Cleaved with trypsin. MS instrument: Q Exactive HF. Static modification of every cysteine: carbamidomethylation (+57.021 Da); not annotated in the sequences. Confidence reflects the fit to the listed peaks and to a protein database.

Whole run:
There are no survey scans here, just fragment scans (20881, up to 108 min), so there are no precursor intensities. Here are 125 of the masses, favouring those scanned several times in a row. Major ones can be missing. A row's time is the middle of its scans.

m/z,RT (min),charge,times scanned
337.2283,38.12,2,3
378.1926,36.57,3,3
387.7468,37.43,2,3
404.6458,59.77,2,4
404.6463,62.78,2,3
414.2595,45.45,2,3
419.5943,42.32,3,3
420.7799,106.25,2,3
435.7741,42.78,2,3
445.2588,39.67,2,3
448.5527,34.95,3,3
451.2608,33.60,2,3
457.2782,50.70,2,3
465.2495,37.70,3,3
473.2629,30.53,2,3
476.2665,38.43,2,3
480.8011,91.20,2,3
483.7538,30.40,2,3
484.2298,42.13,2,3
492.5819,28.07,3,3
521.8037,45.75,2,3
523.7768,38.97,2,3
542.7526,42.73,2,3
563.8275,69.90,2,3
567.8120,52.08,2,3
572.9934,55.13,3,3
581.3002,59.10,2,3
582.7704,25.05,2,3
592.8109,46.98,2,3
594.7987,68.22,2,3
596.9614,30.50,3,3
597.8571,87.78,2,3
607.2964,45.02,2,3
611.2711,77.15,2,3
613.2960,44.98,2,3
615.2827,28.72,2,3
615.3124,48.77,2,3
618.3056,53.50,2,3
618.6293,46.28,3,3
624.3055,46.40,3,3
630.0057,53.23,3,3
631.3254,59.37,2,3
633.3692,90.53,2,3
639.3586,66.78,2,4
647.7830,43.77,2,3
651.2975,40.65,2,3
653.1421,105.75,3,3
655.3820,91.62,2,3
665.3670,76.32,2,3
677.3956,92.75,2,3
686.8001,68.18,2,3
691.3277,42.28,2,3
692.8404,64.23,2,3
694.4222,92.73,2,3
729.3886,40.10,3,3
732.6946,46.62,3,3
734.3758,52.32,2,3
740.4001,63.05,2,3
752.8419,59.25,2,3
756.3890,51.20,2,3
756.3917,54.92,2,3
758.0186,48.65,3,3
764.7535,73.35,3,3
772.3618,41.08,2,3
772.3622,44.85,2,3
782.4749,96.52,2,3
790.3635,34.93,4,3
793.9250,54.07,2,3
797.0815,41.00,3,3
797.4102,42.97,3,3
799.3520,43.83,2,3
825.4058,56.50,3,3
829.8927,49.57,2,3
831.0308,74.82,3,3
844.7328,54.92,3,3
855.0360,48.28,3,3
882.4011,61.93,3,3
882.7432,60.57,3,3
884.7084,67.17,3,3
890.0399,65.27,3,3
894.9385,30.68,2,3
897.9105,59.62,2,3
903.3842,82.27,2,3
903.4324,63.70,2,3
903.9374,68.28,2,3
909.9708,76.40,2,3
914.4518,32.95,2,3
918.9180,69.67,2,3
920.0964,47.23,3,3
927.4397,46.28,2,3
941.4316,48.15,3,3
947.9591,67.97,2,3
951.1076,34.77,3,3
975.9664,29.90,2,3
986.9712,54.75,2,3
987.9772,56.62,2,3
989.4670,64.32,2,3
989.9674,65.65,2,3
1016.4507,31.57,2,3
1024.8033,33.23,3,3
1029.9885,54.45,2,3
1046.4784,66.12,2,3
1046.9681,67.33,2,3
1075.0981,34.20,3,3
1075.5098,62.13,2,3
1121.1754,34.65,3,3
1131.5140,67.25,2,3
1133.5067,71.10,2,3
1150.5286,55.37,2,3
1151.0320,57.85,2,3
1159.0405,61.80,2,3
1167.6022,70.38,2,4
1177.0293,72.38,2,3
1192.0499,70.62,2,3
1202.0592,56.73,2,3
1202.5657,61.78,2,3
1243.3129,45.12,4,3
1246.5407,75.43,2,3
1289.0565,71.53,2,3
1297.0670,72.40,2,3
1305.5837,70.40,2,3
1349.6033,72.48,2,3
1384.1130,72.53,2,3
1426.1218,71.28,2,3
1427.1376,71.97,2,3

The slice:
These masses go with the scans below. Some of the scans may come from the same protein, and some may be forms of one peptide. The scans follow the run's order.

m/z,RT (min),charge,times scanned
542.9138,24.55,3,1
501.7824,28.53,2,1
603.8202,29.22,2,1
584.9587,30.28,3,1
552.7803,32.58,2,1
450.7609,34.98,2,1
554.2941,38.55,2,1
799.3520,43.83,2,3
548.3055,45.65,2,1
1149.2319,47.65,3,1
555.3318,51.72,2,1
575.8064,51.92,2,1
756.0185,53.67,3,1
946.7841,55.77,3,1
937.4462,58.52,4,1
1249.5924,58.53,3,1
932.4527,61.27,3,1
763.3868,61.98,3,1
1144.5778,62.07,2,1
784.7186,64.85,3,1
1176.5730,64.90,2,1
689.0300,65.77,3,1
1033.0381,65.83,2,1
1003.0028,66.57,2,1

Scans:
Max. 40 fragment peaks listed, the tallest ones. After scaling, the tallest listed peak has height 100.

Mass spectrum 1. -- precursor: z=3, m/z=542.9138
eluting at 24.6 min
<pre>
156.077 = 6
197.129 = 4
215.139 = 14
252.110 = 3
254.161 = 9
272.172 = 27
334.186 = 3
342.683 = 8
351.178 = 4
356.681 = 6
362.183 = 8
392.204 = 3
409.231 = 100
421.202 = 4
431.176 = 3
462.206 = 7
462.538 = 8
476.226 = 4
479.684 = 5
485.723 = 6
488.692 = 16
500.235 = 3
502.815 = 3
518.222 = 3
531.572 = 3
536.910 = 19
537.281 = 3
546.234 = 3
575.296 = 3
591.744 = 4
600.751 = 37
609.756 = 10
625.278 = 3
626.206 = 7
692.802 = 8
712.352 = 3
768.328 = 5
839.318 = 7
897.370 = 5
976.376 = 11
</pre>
Possible peptides:
1. EIHNVHEEDDPRH, probability 90%
Peak assignments: 156.077 [y1], 215.139 [a2], 252.110 [internal HN], 254.161 [internal PR], 351.178 [internal HNV], 356.681 [b6-18^2+], 362.183 [b3-18], 392.204 [y3-17], 409.231 [y3], 421.202 [b7-18^2+], 462.206 [y11^3+], 462.538 [y11^3+ 13C], 476.226 [b4-18], 485.723 [b8-18^2+], 536.910 [parent-18^3+], 575.296 [b5-18], 600.751 [b10-18^2+], 609.756 [b10^2+], 692.802 [y11^2+], 712.352 [b6-18], 768.328 [y6], 897.370 [y7]

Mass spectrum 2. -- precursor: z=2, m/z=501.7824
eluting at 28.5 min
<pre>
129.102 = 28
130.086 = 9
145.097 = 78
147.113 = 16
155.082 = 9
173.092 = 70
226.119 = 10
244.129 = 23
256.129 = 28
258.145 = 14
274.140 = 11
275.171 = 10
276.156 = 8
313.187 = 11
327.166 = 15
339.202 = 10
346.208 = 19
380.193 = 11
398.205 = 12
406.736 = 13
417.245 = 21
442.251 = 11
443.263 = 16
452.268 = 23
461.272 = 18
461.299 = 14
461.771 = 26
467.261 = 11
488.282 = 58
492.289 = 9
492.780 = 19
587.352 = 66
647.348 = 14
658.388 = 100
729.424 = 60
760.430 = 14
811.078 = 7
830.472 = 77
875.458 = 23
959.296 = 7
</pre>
Possible peptides:
1. TATAAVAAAQK, probability 99%
Peak assignments: 129.102 [y1-18], 130.086 [y1-17], 145.097 [a2], 147.113 [y1], 155.082 [b2-18], 173.092 [b2], 226.119 [internal ATA-18], 244.129 [internal ATA], 256.129 [b3-18], 258.145 [y2-17], 274.140 [b3], 275.171 [y2], 313.187 [internal AAVA], 327.166 [b4-18], 346.208 [y3], 398.205 [b5-18], 406.736 [y9-18^2+], 417.245 [y4], 442.251 [y10-18^2+], 488.282 [y5], 492.780 [parent-18^2+], 587.352 [y6], 658.388 [y7], 729.424 [y8], 830.472 [y9]

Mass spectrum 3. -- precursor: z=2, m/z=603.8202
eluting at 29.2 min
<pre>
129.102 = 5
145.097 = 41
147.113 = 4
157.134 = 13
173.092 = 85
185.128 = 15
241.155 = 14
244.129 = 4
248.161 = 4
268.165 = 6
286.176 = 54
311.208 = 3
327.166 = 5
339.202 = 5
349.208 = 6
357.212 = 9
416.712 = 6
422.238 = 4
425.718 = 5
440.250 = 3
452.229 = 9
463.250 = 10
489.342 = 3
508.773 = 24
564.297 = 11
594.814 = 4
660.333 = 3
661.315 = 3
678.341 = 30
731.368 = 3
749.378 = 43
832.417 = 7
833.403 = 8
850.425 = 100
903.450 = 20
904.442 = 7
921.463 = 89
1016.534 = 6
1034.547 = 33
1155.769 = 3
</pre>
Possible peptides:
1. TALATANTNTTK, probability 99%
Peak assignments: 129.102 [y1-18], 145.097 [a2], 147.113 [y1], 157.134 [internal AL-28], 173.092 [b2], 185.128 [internal AL], 244.129 [internal ATA], 248.161 [y2], 268.165 [b3-18], 286.176 [b3], 339.202 [b4-18], 349.208 [y3], 357.212 [b4], 416.712 [y8-18^2+], 425.718 [y8^2+], 440.250 [b5-18], 452.229 [y9-18^2+], 463.250 [y4], 508.773 [y10-18^2+], 564.297 [y5], 594.814 [parent-18^2+], 660.333 [y6-18], 661.315 [y6-17], 678.341 [y6], 731.368 [y7-18], 749.378 [y7], 832.417 [y8-18], 833.403 [y8-17], 850.425 [y8], 903.450 [y9-18], 904.442 [y9-17], 921.463 [y9], 1016.534 [y10-18], 1034.547 [y10]

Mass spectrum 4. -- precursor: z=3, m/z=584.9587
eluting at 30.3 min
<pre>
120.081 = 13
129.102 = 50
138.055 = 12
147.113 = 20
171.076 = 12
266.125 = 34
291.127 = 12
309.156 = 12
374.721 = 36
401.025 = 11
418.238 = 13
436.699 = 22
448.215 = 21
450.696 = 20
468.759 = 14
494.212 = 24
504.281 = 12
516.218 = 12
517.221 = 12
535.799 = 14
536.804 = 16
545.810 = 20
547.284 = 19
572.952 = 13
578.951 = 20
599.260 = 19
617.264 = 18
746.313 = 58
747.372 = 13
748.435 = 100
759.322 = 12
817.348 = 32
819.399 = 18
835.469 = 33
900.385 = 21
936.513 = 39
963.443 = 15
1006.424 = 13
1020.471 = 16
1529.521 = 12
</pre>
Possible peptides:
1. HQYSTEATSPTQFKK, probability 99%
Peak assignments: 120.081 [F immonium], 129.102 [y1-18], 147.113 [y1], 266.125 [b2], 374.721 [y6^2+], 418.238 [y7^2+], 450.696 [b8-18^2+], 468.759 [y8^2+], 494.212 [b9-18^2+], 504.281 [y9^2+], 516.218 [b4], 578.951 [parent-18^3+], 599.260 [b5-18], 617.264 [b5], 746.313 [b6], 748.435 [y6], 817.348 [b7], 835.469 [y7], 900.385 [b8-18], 936.513 [y8]

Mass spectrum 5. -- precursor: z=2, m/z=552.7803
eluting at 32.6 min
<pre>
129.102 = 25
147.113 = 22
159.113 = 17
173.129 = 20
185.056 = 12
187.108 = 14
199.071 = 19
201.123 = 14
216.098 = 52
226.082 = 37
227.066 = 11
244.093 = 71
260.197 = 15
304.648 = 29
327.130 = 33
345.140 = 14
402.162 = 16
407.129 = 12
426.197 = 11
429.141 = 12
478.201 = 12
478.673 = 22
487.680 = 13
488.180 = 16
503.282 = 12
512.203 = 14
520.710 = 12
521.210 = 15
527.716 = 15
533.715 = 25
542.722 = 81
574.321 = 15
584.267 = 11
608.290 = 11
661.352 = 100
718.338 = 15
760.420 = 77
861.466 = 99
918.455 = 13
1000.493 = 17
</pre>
Possible peptides:
1. NETVSANEIK, probability 99%
Peak assignments: 129.102 [y1-18], 147.113 [y1], 159.113 [internal VS-28], 173.129 [internal TV-28], 187.108 [internal VS], 201.123 [internal TV], 216.098 [a2], 226.082 [b2-18], 227.066 [b2-17], 244.093 [b2], 260.197 [y2], 327.130 [b3-18], 345.140 [b3], 402.162 [internal SANE], 426.197 [b4-18], 503.282 [y4], 574.321 [y5], 584.267 [b6-18], 661.352 [y6], 760.420 [y7], 861.466 [y8]

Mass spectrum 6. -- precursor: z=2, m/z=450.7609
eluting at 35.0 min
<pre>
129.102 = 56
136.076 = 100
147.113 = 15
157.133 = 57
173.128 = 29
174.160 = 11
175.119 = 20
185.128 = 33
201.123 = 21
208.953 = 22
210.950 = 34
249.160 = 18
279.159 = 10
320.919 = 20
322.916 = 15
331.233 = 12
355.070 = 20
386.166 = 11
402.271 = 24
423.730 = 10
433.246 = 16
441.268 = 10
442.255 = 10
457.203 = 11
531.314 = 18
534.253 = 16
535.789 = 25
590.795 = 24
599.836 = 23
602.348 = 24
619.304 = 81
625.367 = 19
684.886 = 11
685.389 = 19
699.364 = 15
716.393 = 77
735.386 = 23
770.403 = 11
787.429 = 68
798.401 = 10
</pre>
Possible peptides:
1. LANAEAALK, probability 99%
Peak assignments: 129.102 [y1-18], 147.113 [y1], 157.133 [a2], 185.128 [b2], 331.233 [y3], 386.166 [internal ANAE], 402.271 [y4], 531.314 [y5], 602.348 [y6], 699.364 [y7-17], 716.393 [y7], 770.403 [y8-17], 787.429 [y8]

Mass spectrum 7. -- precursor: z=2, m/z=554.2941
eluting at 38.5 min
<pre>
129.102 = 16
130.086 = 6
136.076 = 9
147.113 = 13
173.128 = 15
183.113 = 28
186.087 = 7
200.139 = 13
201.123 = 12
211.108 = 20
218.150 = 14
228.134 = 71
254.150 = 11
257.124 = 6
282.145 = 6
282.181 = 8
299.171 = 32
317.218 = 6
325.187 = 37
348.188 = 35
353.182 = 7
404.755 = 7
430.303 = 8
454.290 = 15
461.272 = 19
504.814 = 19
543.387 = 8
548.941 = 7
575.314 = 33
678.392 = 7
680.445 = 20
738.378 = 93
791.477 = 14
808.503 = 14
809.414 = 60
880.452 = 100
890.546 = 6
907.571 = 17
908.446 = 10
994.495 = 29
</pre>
Possible peptides:
1. LNAAYNIGGSK, probability 99%
Peak assignments: 129.102 [y1-18], 130.086 [y1-17], 136.076 [Y immonium], 147.113 [y1], 186.087 [internal NA], 200.139 [a2], 211.108 [b2-17], 228.134 [b2], 257.124 [internal NAA], 282.145 [b3-17], 299.171 [b3], 348.188 [y4], 353.182 [b4-17], 461.272 [y5], 575.314 [y6], 738.378 [y7], 809.414 [y8], 880.452 [y9], 994.495 [y10]
Another precursor seems to contribute: VTVQHILVAK [z=2] - 201.123 [b2], 218.150 [y2], 317.218 [y3], 430.303 [y4], 543.387 [y5], 678.392 [b6], 680.445 [y6], 791.477 [b7], 808.503 [y7], 890.546 [b8], 907.571 [y8]

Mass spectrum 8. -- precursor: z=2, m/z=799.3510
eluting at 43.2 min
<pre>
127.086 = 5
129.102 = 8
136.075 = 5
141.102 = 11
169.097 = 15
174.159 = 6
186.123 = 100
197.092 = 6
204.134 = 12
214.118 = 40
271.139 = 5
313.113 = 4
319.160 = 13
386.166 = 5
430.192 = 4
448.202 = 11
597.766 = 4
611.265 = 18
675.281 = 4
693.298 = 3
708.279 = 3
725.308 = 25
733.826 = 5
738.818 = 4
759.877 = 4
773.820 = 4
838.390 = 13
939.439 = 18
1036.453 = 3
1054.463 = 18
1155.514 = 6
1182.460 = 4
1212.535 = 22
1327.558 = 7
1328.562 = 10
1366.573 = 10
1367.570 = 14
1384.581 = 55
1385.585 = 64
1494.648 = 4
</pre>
Possible peptides:
1. NVGDGTDTLNYEN(deam)GK, probability 99%
Peak assignments: 129.102 [y1-18], 136.075 [Y immonium], 186.123 [a2], 197.092 [b2-17], 204.134 [y2], 214.118 [b2], 271.139 [b3], 319.160 [y3], 386.166 [b4], 430.192 [y4-18], 448.202 [y4], 597.766 [y11-18^2+], 611.265 [y5], 708.279 [y6-17], 725.308 [y6], 838.390 [y7], 939.439 [y8], 1036.453 [y9-18], 1054.463 [y9], 1155.514 [y10], 1212.535 [y11], 1327.558 [y12], 1328.562 [y12 13C], 1366.573 [y13-18], 1367.570 [y13-18 13C], 1384.581 [y13], 1385.585 [y13 13C]

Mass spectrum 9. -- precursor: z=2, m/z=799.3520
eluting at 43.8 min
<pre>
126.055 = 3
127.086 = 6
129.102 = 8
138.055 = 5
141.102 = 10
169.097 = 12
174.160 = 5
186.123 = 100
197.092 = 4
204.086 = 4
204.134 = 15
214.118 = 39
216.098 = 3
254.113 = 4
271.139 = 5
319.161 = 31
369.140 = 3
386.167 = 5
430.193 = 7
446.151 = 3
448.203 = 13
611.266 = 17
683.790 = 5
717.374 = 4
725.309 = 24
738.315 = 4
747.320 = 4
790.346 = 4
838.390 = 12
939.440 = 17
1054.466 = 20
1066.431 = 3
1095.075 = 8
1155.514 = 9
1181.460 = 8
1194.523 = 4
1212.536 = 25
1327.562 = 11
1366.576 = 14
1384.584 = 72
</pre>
Same precursor as scan 8. Recurring here: that scan's y6, y7, y8, y9, y10, y11, y12 and y13.
Possible peptides:
1. NVGDGTDTLNYEN(deam)GK, probability 99%
Peak assignments: 129.102 [y1-18], 186.123 [a2], 197.092 [b2-17], 204.134 [y2], 214.118 [b2], 254.113 [b3-17], 271.139 [b3], 319.161 [y3], 369.140 [b4-17], 386.167 [b4], 430.193 [y4-18], 448.203 [y4], 611.266 [y5], 683.790 [y13-18^2+], 725.309 [y6], 790.346 [parent-18^2+], 838.390 [y7], 939.440 [y8], 1054.466 [y9], 1155.514 [y10], 1194.523 [y11-18], 1212.536 [y11], 1327.562 [y12], 1366.576 [y13-18], 1384.584 [y13]

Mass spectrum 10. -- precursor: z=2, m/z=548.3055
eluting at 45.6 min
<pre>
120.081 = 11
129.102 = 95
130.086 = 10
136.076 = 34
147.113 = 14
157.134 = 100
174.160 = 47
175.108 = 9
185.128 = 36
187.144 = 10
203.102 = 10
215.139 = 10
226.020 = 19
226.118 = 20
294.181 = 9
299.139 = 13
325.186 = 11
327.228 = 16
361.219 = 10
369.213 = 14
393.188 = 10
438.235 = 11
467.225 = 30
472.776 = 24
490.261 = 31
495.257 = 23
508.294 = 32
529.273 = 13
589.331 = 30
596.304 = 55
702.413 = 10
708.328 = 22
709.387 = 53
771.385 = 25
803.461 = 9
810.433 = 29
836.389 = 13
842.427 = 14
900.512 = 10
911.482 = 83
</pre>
Possible peptides:
1. AITTITSNFK, probability 99%
Peak assignments: 120.081 [F immonium], 129.102 [y1-18], 130.086 [y1-17], 147.113 [y1], 157.134 [a2], 175.108 [internal TT-28], 185.128 [b2], 187.144 [internal IT-28], 203.102 [internal TT], 215.139 [internal IT], 294.181 [y2], 369.213 [b4-18], 495.257 [y4], 596.304 [y5], 709.387 [y6], 810.433 [y7], 911.482 [y8]
Another precursor seems to contribute: KVPQVSTPTLVEVSR [z=3] - 361.219 [y3], 490.261 [y4], 589.331 [y5], 702.413 [y6], 803.461 [y7], 900.512 [y8]

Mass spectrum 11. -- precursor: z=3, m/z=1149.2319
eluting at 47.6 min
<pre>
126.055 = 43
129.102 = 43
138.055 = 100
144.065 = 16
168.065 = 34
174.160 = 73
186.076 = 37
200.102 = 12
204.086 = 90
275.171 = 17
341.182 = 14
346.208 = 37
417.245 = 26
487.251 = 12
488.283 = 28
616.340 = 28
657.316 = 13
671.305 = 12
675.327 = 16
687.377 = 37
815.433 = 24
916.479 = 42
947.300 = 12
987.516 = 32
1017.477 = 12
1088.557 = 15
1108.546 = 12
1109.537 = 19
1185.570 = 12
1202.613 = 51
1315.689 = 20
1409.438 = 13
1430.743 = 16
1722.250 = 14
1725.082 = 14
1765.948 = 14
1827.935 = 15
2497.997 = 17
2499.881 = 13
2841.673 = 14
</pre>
Possible peptides:
1. VTSAQTSVDQANQAQSAAQQNINTATQAQAAAQK selected as M+2, probability 85%
Peak assignments: 129.102 [y1-18], 200.102 [internal AQ], 275.171 [y2], 341.182 [b4-18], 346.208 [y3], 417.245 [y4], 487.251 [b5], 488.283 [y5], 616.340 [y6], 657.316 [b7-18], 675.327 [b7], 687.377 [y7], 815.433 [y8], 916.479 [y9], 987.516 [y10], 1017.477 [b10], 1088.557 [y11], 1185.570 [y12-17], 1202.613 [y12], 1315.689 [y13], 1827.935 [y18]

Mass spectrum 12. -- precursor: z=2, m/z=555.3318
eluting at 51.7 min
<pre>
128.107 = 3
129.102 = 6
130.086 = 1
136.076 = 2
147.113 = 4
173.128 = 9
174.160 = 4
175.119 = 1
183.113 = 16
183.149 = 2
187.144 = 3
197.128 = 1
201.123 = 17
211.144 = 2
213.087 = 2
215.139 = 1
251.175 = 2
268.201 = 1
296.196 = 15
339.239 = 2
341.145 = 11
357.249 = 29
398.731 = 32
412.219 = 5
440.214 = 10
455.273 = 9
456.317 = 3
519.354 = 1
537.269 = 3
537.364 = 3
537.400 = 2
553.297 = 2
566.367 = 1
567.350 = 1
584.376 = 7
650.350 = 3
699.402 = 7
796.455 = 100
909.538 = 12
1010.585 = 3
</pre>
Possible peptides:
1. VTIPDQVPIK, probability 99%
Peak assignments: 129.102 [y1-18], 130.086 [y1-17], 147.113 [y1], 173.128 [a2], 183.113 [b2-18], 183.149 [internal IP-28], 187.144 [internal TI-28], 197.128 [internal VP], 201.123 [b2], 211.144 [internal IP], 213.087 [internal PD], 215.139 [internal TI], 296.196 [b3-18], 339.239 [y3-18], 341.145 [internal PDQ], 357.249 [y3], 398.731 [y7^2+], 440.214 [internal PDQV], 455.273 [y8^2+], 456.317 [y4], 537.269 [internal PDQVP], 567.350 [y5-17], 584.376 [y5], 650.350 [internal PDQVPI], 699.402 [y6], 796.455 [y7], 909.538 [y8], 1010.585 [y9]

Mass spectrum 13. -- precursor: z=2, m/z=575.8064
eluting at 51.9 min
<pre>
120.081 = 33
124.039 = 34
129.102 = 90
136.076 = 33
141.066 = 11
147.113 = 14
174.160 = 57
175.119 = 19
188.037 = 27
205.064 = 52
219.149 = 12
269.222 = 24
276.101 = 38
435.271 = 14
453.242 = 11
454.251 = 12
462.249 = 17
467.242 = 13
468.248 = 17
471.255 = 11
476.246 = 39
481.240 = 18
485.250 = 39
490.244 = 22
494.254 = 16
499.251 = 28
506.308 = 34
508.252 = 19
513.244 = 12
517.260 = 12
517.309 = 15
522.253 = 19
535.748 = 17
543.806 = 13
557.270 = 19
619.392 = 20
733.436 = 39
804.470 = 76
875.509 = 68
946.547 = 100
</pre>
Possible peptides:
1. GM(ox)AAANIALFR, probability 99%
Peak assignments: 120.081 [F immonium], 141.066 [b2-64], 175.119 [y1], 205.064 [b2], 276.101 [b3], 435.271 [y3], 506.308 [y4], 543.806 [parent-64^2+], 619.392 [y5], 733.436 [y6], 804.470 [y7], 875.509 [y8], 946.547 [y9]

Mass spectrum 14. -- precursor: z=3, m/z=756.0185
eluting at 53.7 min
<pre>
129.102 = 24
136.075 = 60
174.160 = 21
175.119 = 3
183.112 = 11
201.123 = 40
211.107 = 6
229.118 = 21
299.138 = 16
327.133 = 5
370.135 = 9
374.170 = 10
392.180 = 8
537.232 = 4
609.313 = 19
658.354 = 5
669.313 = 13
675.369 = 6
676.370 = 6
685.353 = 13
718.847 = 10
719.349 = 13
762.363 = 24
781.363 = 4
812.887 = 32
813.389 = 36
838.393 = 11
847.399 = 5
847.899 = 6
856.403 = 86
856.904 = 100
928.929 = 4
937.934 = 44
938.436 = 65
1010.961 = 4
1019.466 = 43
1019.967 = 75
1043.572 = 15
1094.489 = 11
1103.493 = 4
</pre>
Possible peptides:
1. EVYYSTSVSRPSEGDTWFR, probability 99%
Peak assignments: 136.075 [Y immonium], 175.119 [y1], 201.123 [a2], 211.107 [b2-18], 229.118 [b2], 299.138 [internal YY-28], 327.133 [internal YY], 374.170 [b3-18], 392.180 [b3], 537.232 [b4-18], 609.313 [y4], 669.313 [y11^2+], 718.847 [y12^2+], 719.349 [y12^2+ 13C], 762.363 [y13^2+], 781.363 [y6], 812.887 [y14^2+], 813.389 [y14^2+ 13C], 847.399 [y15-18^2+], 847.899 [y15-18^2+ 13C], 856.403 [y15^2+], 856.904 [y15^2+ 13C], 928.929 [y16-18^2+], 937.934 [y16^2+], 938.436 [y16^2+ 13C], 1010.961 [y17-17^2+], 1019.466 [y17^2+], 1019.967 [y17^2+ 13C], 1094.489 [y9]

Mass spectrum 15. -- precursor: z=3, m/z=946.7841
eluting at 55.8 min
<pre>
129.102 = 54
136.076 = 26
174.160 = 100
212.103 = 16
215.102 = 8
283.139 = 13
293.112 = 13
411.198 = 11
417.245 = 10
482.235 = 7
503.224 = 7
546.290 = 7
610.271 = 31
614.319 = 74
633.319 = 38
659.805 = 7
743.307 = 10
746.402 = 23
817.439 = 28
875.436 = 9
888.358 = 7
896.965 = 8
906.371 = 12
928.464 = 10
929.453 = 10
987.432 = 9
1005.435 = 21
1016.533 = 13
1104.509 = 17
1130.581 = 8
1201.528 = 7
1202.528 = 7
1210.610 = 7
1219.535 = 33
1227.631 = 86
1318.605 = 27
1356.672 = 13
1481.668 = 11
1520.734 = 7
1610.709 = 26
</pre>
Possible peptides:
1. ENAYHQYVVDVYEPNAQAISEAQAK selected as M+1, probability 99%
Peak assignments: 129.102 [y1-18], 136.076 [Y immonium], 212.103 [internal PN], 215.102 [internal VD], 283.139 [internal PNA], 293.112 [internal YE], 411.198 [internal PNAQ], 417.245 [y4], 482.235 [internal PNAQA], 503.224 [b8^2+], 546.290 [y5], 610.271 [b10^2+], 614.319 [y12^2+], 633.319 [y6], 659.805 [b11^2+], 743.307 [b6], 746.402 [y7], 817.439 [y8], 888.358 [b7-18], 906.371 [b7], 928.464 [y9-17], 987.432 [b8-18], 1005.435 [b8], 1016.533 [y10], 1104.509 [b9], 1130.581 [y11], 1201.528 [b10-18], 1202.528 [b10-18 13C], 1210.610 [y12-17], 1219.535 [b10], 1227.631 [y12], 1318.605 [b11], 1356.672 [y13], 1481.668 [b12], 1610.709 [b13]

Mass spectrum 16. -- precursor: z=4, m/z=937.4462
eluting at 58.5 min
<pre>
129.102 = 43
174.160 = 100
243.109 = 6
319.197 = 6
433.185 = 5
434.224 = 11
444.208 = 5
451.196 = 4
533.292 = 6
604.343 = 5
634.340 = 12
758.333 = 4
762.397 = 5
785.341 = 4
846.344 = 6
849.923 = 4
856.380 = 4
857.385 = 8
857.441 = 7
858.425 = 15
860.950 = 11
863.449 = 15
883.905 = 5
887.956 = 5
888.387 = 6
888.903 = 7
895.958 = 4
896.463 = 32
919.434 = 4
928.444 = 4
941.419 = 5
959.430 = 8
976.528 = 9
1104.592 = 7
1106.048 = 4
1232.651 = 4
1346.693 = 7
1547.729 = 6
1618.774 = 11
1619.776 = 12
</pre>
Possible peptides:
1. VADSATDDAINQAQDAVTNQQNQNQQLTQTVDTAK selected as M+2, probability 85%
Peak assignments: 129.102 [y1-18], 319.197 [y3], 434.224 [y4], 444.208 [b5], 533.292 [y5], 634.340 [y6], 762.397 [y7], 846.344 [b9], 849.923 [y15-18^2+], 863.449 [y8], 941.419 [b10-18], 959.430 [b10], 976.528 [y9], 1104.592 [y10], 1232.651 [y11], 1346.693 [y12]

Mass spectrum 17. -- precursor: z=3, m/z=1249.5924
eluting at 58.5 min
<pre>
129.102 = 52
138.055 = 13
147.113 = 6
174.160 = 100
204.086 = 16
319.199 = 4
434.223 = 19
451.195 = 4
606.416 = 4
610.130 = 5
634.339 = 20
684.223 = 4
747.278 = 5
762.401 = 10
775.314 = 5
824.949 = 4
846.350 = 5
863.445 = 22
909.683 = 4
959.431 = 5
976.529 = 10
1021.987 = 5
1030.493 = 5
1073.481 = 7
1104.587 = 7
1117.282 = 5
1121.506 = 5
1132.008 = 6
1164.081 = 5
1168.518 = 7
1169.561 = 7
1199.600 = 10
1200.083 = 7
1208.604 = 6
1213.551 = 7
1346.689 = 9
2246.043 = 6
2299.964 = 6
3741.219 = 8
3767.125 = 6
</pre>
Possible peptides:
1. VADSATDDAINQAQDAVTNQQNQNQQLTQTVDTAK selected as M+2, probability 85%
Peak assignments: 129.102 [y1-18], 147.113 [y1], 319.199 [y3], 434.223 [y4], 634.339 [y6], 762.401 [y7], 775.314 [b8], 846.350 [b9], 863.445 [y8], 959.431 [b10], 976.529 [y9], 1021.987 [y18-17^2+], 1030.493 [y18^2+], 1073.481 [b11], 1104.587 [y10], 1346.689 [y12]

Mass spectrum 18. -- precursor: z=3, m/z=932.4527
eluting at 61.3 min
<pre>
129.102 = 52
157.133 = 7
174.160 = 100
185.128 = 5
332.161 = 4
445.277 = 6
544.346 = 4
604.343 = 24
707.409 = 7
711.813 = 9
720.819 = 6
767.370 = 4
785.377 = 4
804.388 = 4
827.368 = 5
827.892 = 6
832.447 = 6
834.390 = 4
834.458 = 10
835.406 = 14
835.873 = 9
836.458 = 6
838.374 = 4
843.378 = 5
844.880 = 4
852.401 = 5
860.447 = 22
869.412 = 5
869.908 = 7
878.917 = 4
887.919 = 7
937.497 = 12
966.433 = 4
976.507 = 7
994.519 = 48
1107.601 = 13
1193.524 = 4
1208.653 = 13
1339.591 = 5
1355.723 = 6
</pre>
Possible peptides:
1. ALDDASQHQGSTQTFTLGTEYVNALK, probability 99%
Peak assignments: 129.102 [y1-18], 157.133 [a2], 185.128 [b2], 445.277 [y4], 544.346 [y5], 707.409 [y6], 711.813 [b14-18^2+], 720.819 [b14^2+], 835.873 [b16-18^2+], 836.458 [y7], 838.374 [b8], 844.880 [b16^2+], 937.497 [y8], 966.433 [b9], 976.507 [y9-18], 994.519 [y9], 1107.601 [y10], 1193.524 [b12-18], 1208.653 [y11], 1339.591 [b13], 1355.723 [y12]

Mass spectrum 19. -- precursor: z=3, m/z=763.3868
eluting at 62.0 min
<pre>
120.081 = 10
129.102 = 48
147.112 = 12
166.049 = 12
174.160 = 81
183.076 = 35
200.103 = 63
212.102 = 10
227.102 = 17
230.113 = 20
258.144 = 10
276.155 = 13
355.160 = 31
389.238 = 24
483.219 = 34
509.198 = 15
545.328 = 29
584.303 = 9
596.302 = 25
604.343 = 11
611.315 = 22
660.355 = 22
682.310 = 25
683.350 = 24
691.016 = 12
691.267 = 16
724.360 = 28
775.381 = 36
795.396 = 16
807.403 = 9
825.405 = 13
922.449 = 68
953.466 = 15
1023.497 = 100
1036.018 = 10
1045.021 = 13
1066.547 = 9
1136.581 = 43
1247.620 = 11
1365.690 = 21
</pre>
Possible peptides:
1. AQPEQQLQTQLTFDDGVIEK, probability 99%
Peak assignments: 120.081 [F immonium], 129.102 [y1-18], 147.112 [y1], 183.076 [b2-17], 200.103 [b2], 212.102 [internal QT-18], 227.102 [internal PE], 230.113 [internal QT], 258.144 [y2-18], 276.155 [y2], 355.160 [internal QPE], 389.238 [y3], 483.219 [internal QPEQ], 545.328 [y5], 596.302 [internal PEQQL], 660.355 [y6], 682.310 [b6], 683.350 [y12^2+], 724.360 [internal PEQQLQ], 775.381 [y7], 795.396 [b7], 922.449 [y8], 1023.497 [y9], 1036.018 [y18-18^2+], 1045.021 [y18^2+], 1136.581 [y10], 1365.690 [y12]

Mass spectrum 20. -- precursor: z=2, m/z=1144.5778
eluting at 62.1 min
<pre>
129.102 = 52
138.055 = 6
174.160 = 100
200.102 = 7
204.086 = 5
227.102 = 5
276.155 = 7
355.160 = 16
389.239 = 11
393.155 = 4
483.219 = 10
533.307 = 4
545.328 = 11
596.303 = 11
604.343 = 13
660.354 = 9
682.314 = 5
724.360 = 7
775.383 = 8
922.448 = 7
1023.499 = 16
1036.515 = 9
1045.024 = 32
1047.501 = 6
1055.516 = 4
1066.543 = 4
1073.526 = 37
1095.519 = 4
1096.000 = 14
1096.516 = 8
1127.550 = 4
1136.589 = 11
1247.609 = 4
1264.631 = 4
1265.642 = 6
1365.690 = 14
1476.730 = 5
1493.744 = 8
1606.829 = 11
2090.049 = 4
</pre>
Same neutral mass as scan 19, at another charge and at about the same time. Recurring here: that scan's y5, y6, y7, y8, y9, y10, y12 and y18^2+.
Possible peptides:
1. AQPEQQLQTQLTFDDGVIEK, probability 99%
Peak assignments: 129.102 [y1-18], 200.102 [b2], 276.155 [y2], 355.160 [internal QPE], 389.239 [y3], 483.219 [internal QPEQ], 545.328 [y5], 596.303 [internal PEQQL], 660.354 [y6], 682.314 [b6], 724.360 [internal PEQQLQ], 775.383 [y7], 922.448 [y8], 1023.499 [y9], 1036.515 [y18-17^2+], 1045.024 [y18^2+], 1136.589 [y10], 1247.609 [y11-17], 1264.631 [y11], 1265.642 [b11], 1365.690 [y12], 1476.730 [y13-17], 1493.744 [y13], 1606.829 [y14]

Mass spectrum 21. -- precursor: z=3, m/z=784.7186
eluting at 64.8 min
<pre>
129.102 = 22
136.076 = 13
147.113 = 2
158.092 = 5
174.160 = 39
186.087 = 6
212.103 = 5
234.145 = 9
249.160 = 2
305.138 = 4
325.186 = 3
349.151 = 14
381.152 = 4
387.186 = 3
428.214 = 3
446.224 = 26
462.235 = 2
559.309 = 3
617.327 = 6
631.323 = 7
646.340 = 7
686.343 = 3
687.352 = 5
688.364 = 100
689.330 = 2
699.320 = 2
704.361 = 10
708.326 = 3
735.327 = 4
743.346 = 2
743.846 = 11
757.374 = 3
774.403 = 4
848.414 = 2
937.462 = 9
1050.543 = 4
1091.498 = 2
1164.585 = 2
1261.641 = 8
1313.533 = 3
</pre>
Possible peptides:
1. NAYIDSAIENPNLYQSLPDSK, probability 99%
Peak assignments: 129.102 [y1-18], 136.076 [Y immonium], 147.113 [y1], 158.092 [a2], 186.087 [b2], 234.145 [y2], 325.186 [internal PNL], 349.151 [b3], 387.186 [internal IDSA], 428.214 [y4-18], 446.224 [y4], 462.235 [b4], 559.309 [y5], 631.323 [y11^2+], 646.340 [y6], 735.327 [b7], 757.374 [y7-17], 774.403 [y7], 848.414 [b8], 937.462 [y8], 1050.543 [y9], 1091.498 [b10], 1164.585 [y10], 1261.641 [y11]

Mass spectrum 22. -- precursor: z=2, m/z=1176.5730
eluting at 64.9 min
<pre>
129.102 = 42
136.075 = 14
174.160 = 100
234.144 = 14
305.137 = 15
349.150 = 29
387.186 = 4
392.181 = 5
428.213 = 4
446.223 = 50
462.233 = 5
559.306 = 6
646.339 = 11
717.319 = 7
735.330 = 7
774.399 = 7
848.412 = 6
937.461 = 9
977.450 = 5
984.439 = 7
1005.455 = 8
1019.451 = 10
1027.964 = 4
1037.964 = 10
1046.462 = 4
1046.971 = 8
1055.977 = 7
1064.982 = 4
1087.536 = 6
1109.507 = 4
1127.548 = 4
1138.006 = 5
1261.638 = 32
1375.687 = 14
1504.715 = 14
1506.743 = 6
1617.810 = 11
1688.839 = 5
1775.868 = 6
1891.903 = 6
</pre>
The same neutral mass as scan 21, in a different charge state and at about the same time. Recurring here: that scan's b8, y2, y4, y5, y6, y7, y8 and y11.
Possible peptides:
1. NAYIDSAIENPNLYQSLPDSK, probability 99%
Peak assignments: 129.102 [y1-18], 136.075 [Y immonium], 234.144 [y2], 349.150 [b3], 387.186 [internal IDSA], 392.181 [internal YID], 428.213 [y4-18], 446.223 [y4], 462.233 [b4], 559.306 [y5], 646.339 [y6], 717.319 [b7-18], 735.330 [b7], 774.399 [y7], 848.412 [b8], 937.461 [y8], 977.450 [b9], 1261.638 [y11], 1375.687 [y12], 1504.715 [y13], 1617.810 [y14], 1688.839 [y15], 1775.868 [y16]

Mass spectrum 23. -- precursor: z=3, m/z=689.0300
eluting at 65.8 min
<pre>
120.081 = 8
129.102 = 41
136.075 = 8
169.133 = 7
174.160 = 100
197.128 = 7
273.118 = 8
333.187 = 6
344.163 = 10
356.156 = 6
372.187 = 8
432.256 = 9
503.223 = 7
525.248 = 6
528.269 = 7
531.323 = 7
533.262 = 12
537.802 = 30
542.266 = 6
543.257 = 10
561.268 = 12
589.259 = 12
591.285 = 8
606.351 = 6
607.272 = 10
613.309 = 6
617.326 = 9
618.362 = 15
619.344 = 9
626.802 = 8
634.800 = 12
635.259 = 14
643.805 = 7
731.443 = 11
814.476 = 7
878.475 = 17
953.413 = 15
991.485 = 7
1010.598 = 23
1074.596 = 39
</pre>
Possible peptides:
1. SANTFVSANVPVM(ox)LSVVGTR, probability 90%
Peak assignments: 120.081 [F immonium], 273.118 [b3], 333.187 [y3], 344.163 [internal PVM(ox)], 356.156 [b4-18], 372.187 [internal VSAN], 432.256 [y4], 503.223 [b5-18], 531.323 [y5], 537.802 [y10^2+], 618.362 [y6], 731.443 [y7], 814.476 [y8-64], 878.475 [y8], 991.485 [b10], 1010.598 [y10-64], 1074.596 [y10]

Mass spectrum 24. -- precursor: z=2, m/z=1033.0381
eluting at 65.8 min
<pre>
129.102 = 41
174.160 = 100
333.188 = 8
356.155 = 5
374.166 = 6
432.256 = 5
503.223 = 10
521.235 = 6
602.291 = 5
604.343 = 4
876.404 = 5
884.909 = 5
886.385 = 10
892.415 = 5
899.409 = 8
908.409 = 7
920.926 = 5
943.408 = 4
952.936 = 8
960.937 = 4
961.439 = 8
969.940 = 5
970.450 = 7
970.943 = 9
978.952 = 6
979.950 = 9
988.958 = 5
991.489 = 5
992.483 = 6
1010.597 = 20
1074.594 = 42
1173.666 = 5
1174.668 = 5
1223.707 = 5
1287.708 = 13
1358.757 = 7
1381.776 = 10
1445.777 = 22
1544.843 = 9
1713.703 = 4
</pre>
Same neutral mass as scan 23, at another charge and at about the same time. Shared peaks include that scan's b10, y3, y4 and y10.
Possible peptides:
1. SANTFVSANVPVM(ox)LSVVGTR, probability 90%
Peak assignments: 333.188 [y3], 356.155 [b4-18], 374.166 [b4], 432.256 [y4], 503.223 [b5-18], 521.235 [b5], 602.291 [b6-18], 892.415 [b9], 991.489 [b10], 992.483 [b10 13C], 1010.597 [y10-64], 1074.594 [y10], 1173.666 [y11], 1174.668 [y11 13C], 1223.707 [y12-64], 1287.708 [y12], 1358.757 [y13], 1381.776 [y14-64], 1445.777 [y14], 1544.843 [y15]

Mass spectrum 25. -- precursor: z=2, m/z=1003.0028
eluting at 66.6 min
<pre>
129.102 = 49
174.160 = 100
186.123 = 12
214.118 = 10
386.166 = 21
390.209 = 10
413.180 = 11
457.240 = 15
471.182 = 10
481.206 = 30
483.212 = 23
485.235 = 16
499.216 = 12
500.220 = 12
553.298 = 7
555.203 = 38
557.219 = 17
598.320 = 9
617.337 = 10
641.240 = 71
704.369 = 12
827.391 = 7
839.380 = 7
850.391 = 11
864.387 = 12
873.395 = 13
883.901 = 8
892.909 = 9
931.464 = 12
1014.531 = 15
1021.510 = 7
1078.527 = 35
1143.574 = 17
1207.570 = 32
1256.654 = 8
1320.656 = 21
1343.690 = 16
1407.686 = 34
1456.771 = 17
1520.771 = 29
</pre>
Possible peptides:
1. NVDGVLSLEGGM(ox)LSNLTNR, probability 99%
Peak assignments: 186.123 [a2], 214.118 [b2], 386.166 [b4], 390.209 [y3], 457.240 [a5], 485.235 [b5], 598.320 [b6], 617.337 [y5], 704.369 [y6], 1014.531 [y10-64], 1021.510 [y9], 1078.527 [y10], 1143.574 [y11-64], 1207.570 [y11], 1256.654 [y12-64], 1320.656 [y12], 1343.690 [y13-64], 1407.686 [y13], 1456.771 [y14-64], 1520.771 [y14]

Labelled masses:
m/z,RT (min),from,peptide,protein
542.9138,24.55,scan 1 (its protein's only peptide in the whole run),EIHNVHEEDDPRH,Phage shock protein C PspC (A0A0G9FBC6) (rests on one peptide)
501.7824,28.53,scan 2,TATAAVAAAQK,Mobile element protein (A0AB34Y637)
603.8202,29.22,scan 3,TALATANTNTTK,Mobile element protein (A0AB34Y637)
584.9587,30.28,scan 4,HQYSTEATSPTQFKK,Serine/threonine protein phosphatase familyprotein (A0A151G0G7)
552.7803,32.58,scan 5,NETVSANEIK,Mobile element protein (A0AB34Y637)
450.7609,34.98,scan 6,LANAEAALK,Mobile element protein (A0AB34Y637)
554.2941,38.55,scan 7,LNAAYNIGGSK,Cell envelope-associated transcriptionalattenuator LytR-CpsA-Psr subfamily F2 (A0A151G6V4)
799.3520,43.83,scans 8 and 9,NVGDGTDTLNYEN(deam)GK,Cell surface protein (A0ABX5D2H3)
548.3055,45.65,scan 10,AITTITSNFK,DUF308 domain-containing protein (A0A162EG40)
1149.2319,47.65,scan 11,VTSAQTSVDQANQAQSAAQQNINTATQAQAAAQK selected as M+2,Mobile element protein (A0AB34Y637)
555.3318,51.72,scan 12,VTIPDQVPIK,Cell surface protein (A0ABX5D2H3)
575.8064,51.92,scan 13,GM(ox)AAANIALFR,Serine/threonine protein phosphatase familyprotein (A0A151G0G7)
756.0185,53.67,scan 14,EVYYSTSVSRPSEGDTWFR,Cell surface protein (A0ABX5D2H3)
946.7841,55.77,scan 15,ENAYHQYVVDVYEPNAQAISEAQAK selected as M+1,Cell surface protein (A0ABX5D2H3)
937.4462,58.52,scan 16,VADSATDDAINQAQDAVTNQQNQNQQLTQTVDTAK selected as M+2,Mobile element protein (A0AB34Y637)
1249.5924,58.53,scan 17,VADSATDDAINQAQDAVTNQQNQNQQLTQTVDTAK selected as M+2,Mobile element protein (A0AB34Y637)
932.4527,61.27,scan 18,ALDDASQHQGSTQTFTLGTEYVNALK,Mobile element protein (A0AB34Y637)
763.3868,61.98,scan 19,AQPEQQLQTQLTFDDGVIEK,Stress response regulator gls24 homolog (A0A241RM21)
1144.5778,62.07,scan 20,AQPEQQLQTQLTFDDGVIEK,Stress response regulator gls24 homolog (A0A241RM21)
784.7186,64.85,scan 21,NAYIDSAIENPNLYQSLPDSK,Cell surface protein (A0ABX5D2H3)
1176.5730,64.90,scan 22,NAYIDSAIENPNLYQSLPDSK,Cell surface protein (A0ABX5D2H3)
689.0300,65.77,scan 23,SANTFVSANVPVM(ox)LSVVGTR,Cell surface protein (A0ABX5D2H3)
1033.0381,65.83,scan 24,SANTFVSANVPVM(ox)LSVVGTR,Cell surface protein (A0ABX5D2H3)
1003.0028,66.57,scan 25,NVDGVLSLEGGM(ox)LSNLTNR,Stress response regulator gls24 homolog (A0A241RM21)

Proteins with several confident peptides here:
- Scans 2, 3, 5, 6, 11, 16, 17 and 18: 7 peptides of Mobile element protein (Nizo2260_1317, A0AB34Y637, Lactiplantibacillus plantarum). These scans cover residues 120-154, 246-305, 543-552, 570-581, 616-626 and 684-692 of its 903 residues.
- Scans 4 and 13: 2 peptides of Serine/threonine protein phosphatase familyprotein (Lp19_3494, A0A151G0G7, Lactiplantibacillus plantarum). These scans cover residues 148-162 and 387-397 of its 440 residues.
- Scans 8, 9, 12, 14, 15, 21, 22, 23 and 24: 6 peptides of Cell surface protein (C6Y08_02785, A0ABX5D2H3, Lactiplantibacillus pentosus). These scans cover residues 28-61, 73-97, 99-119 and 143-172 of its 359 residues.
- Scans 19, 20 and 25: 2 peptides of Stress response regulator gls24 homolog (C6Y08_05065, A0A241RM21, Lactiplantibacillus pentosus). These scans cover residues 2-21 and 29-47 of its 140 residues.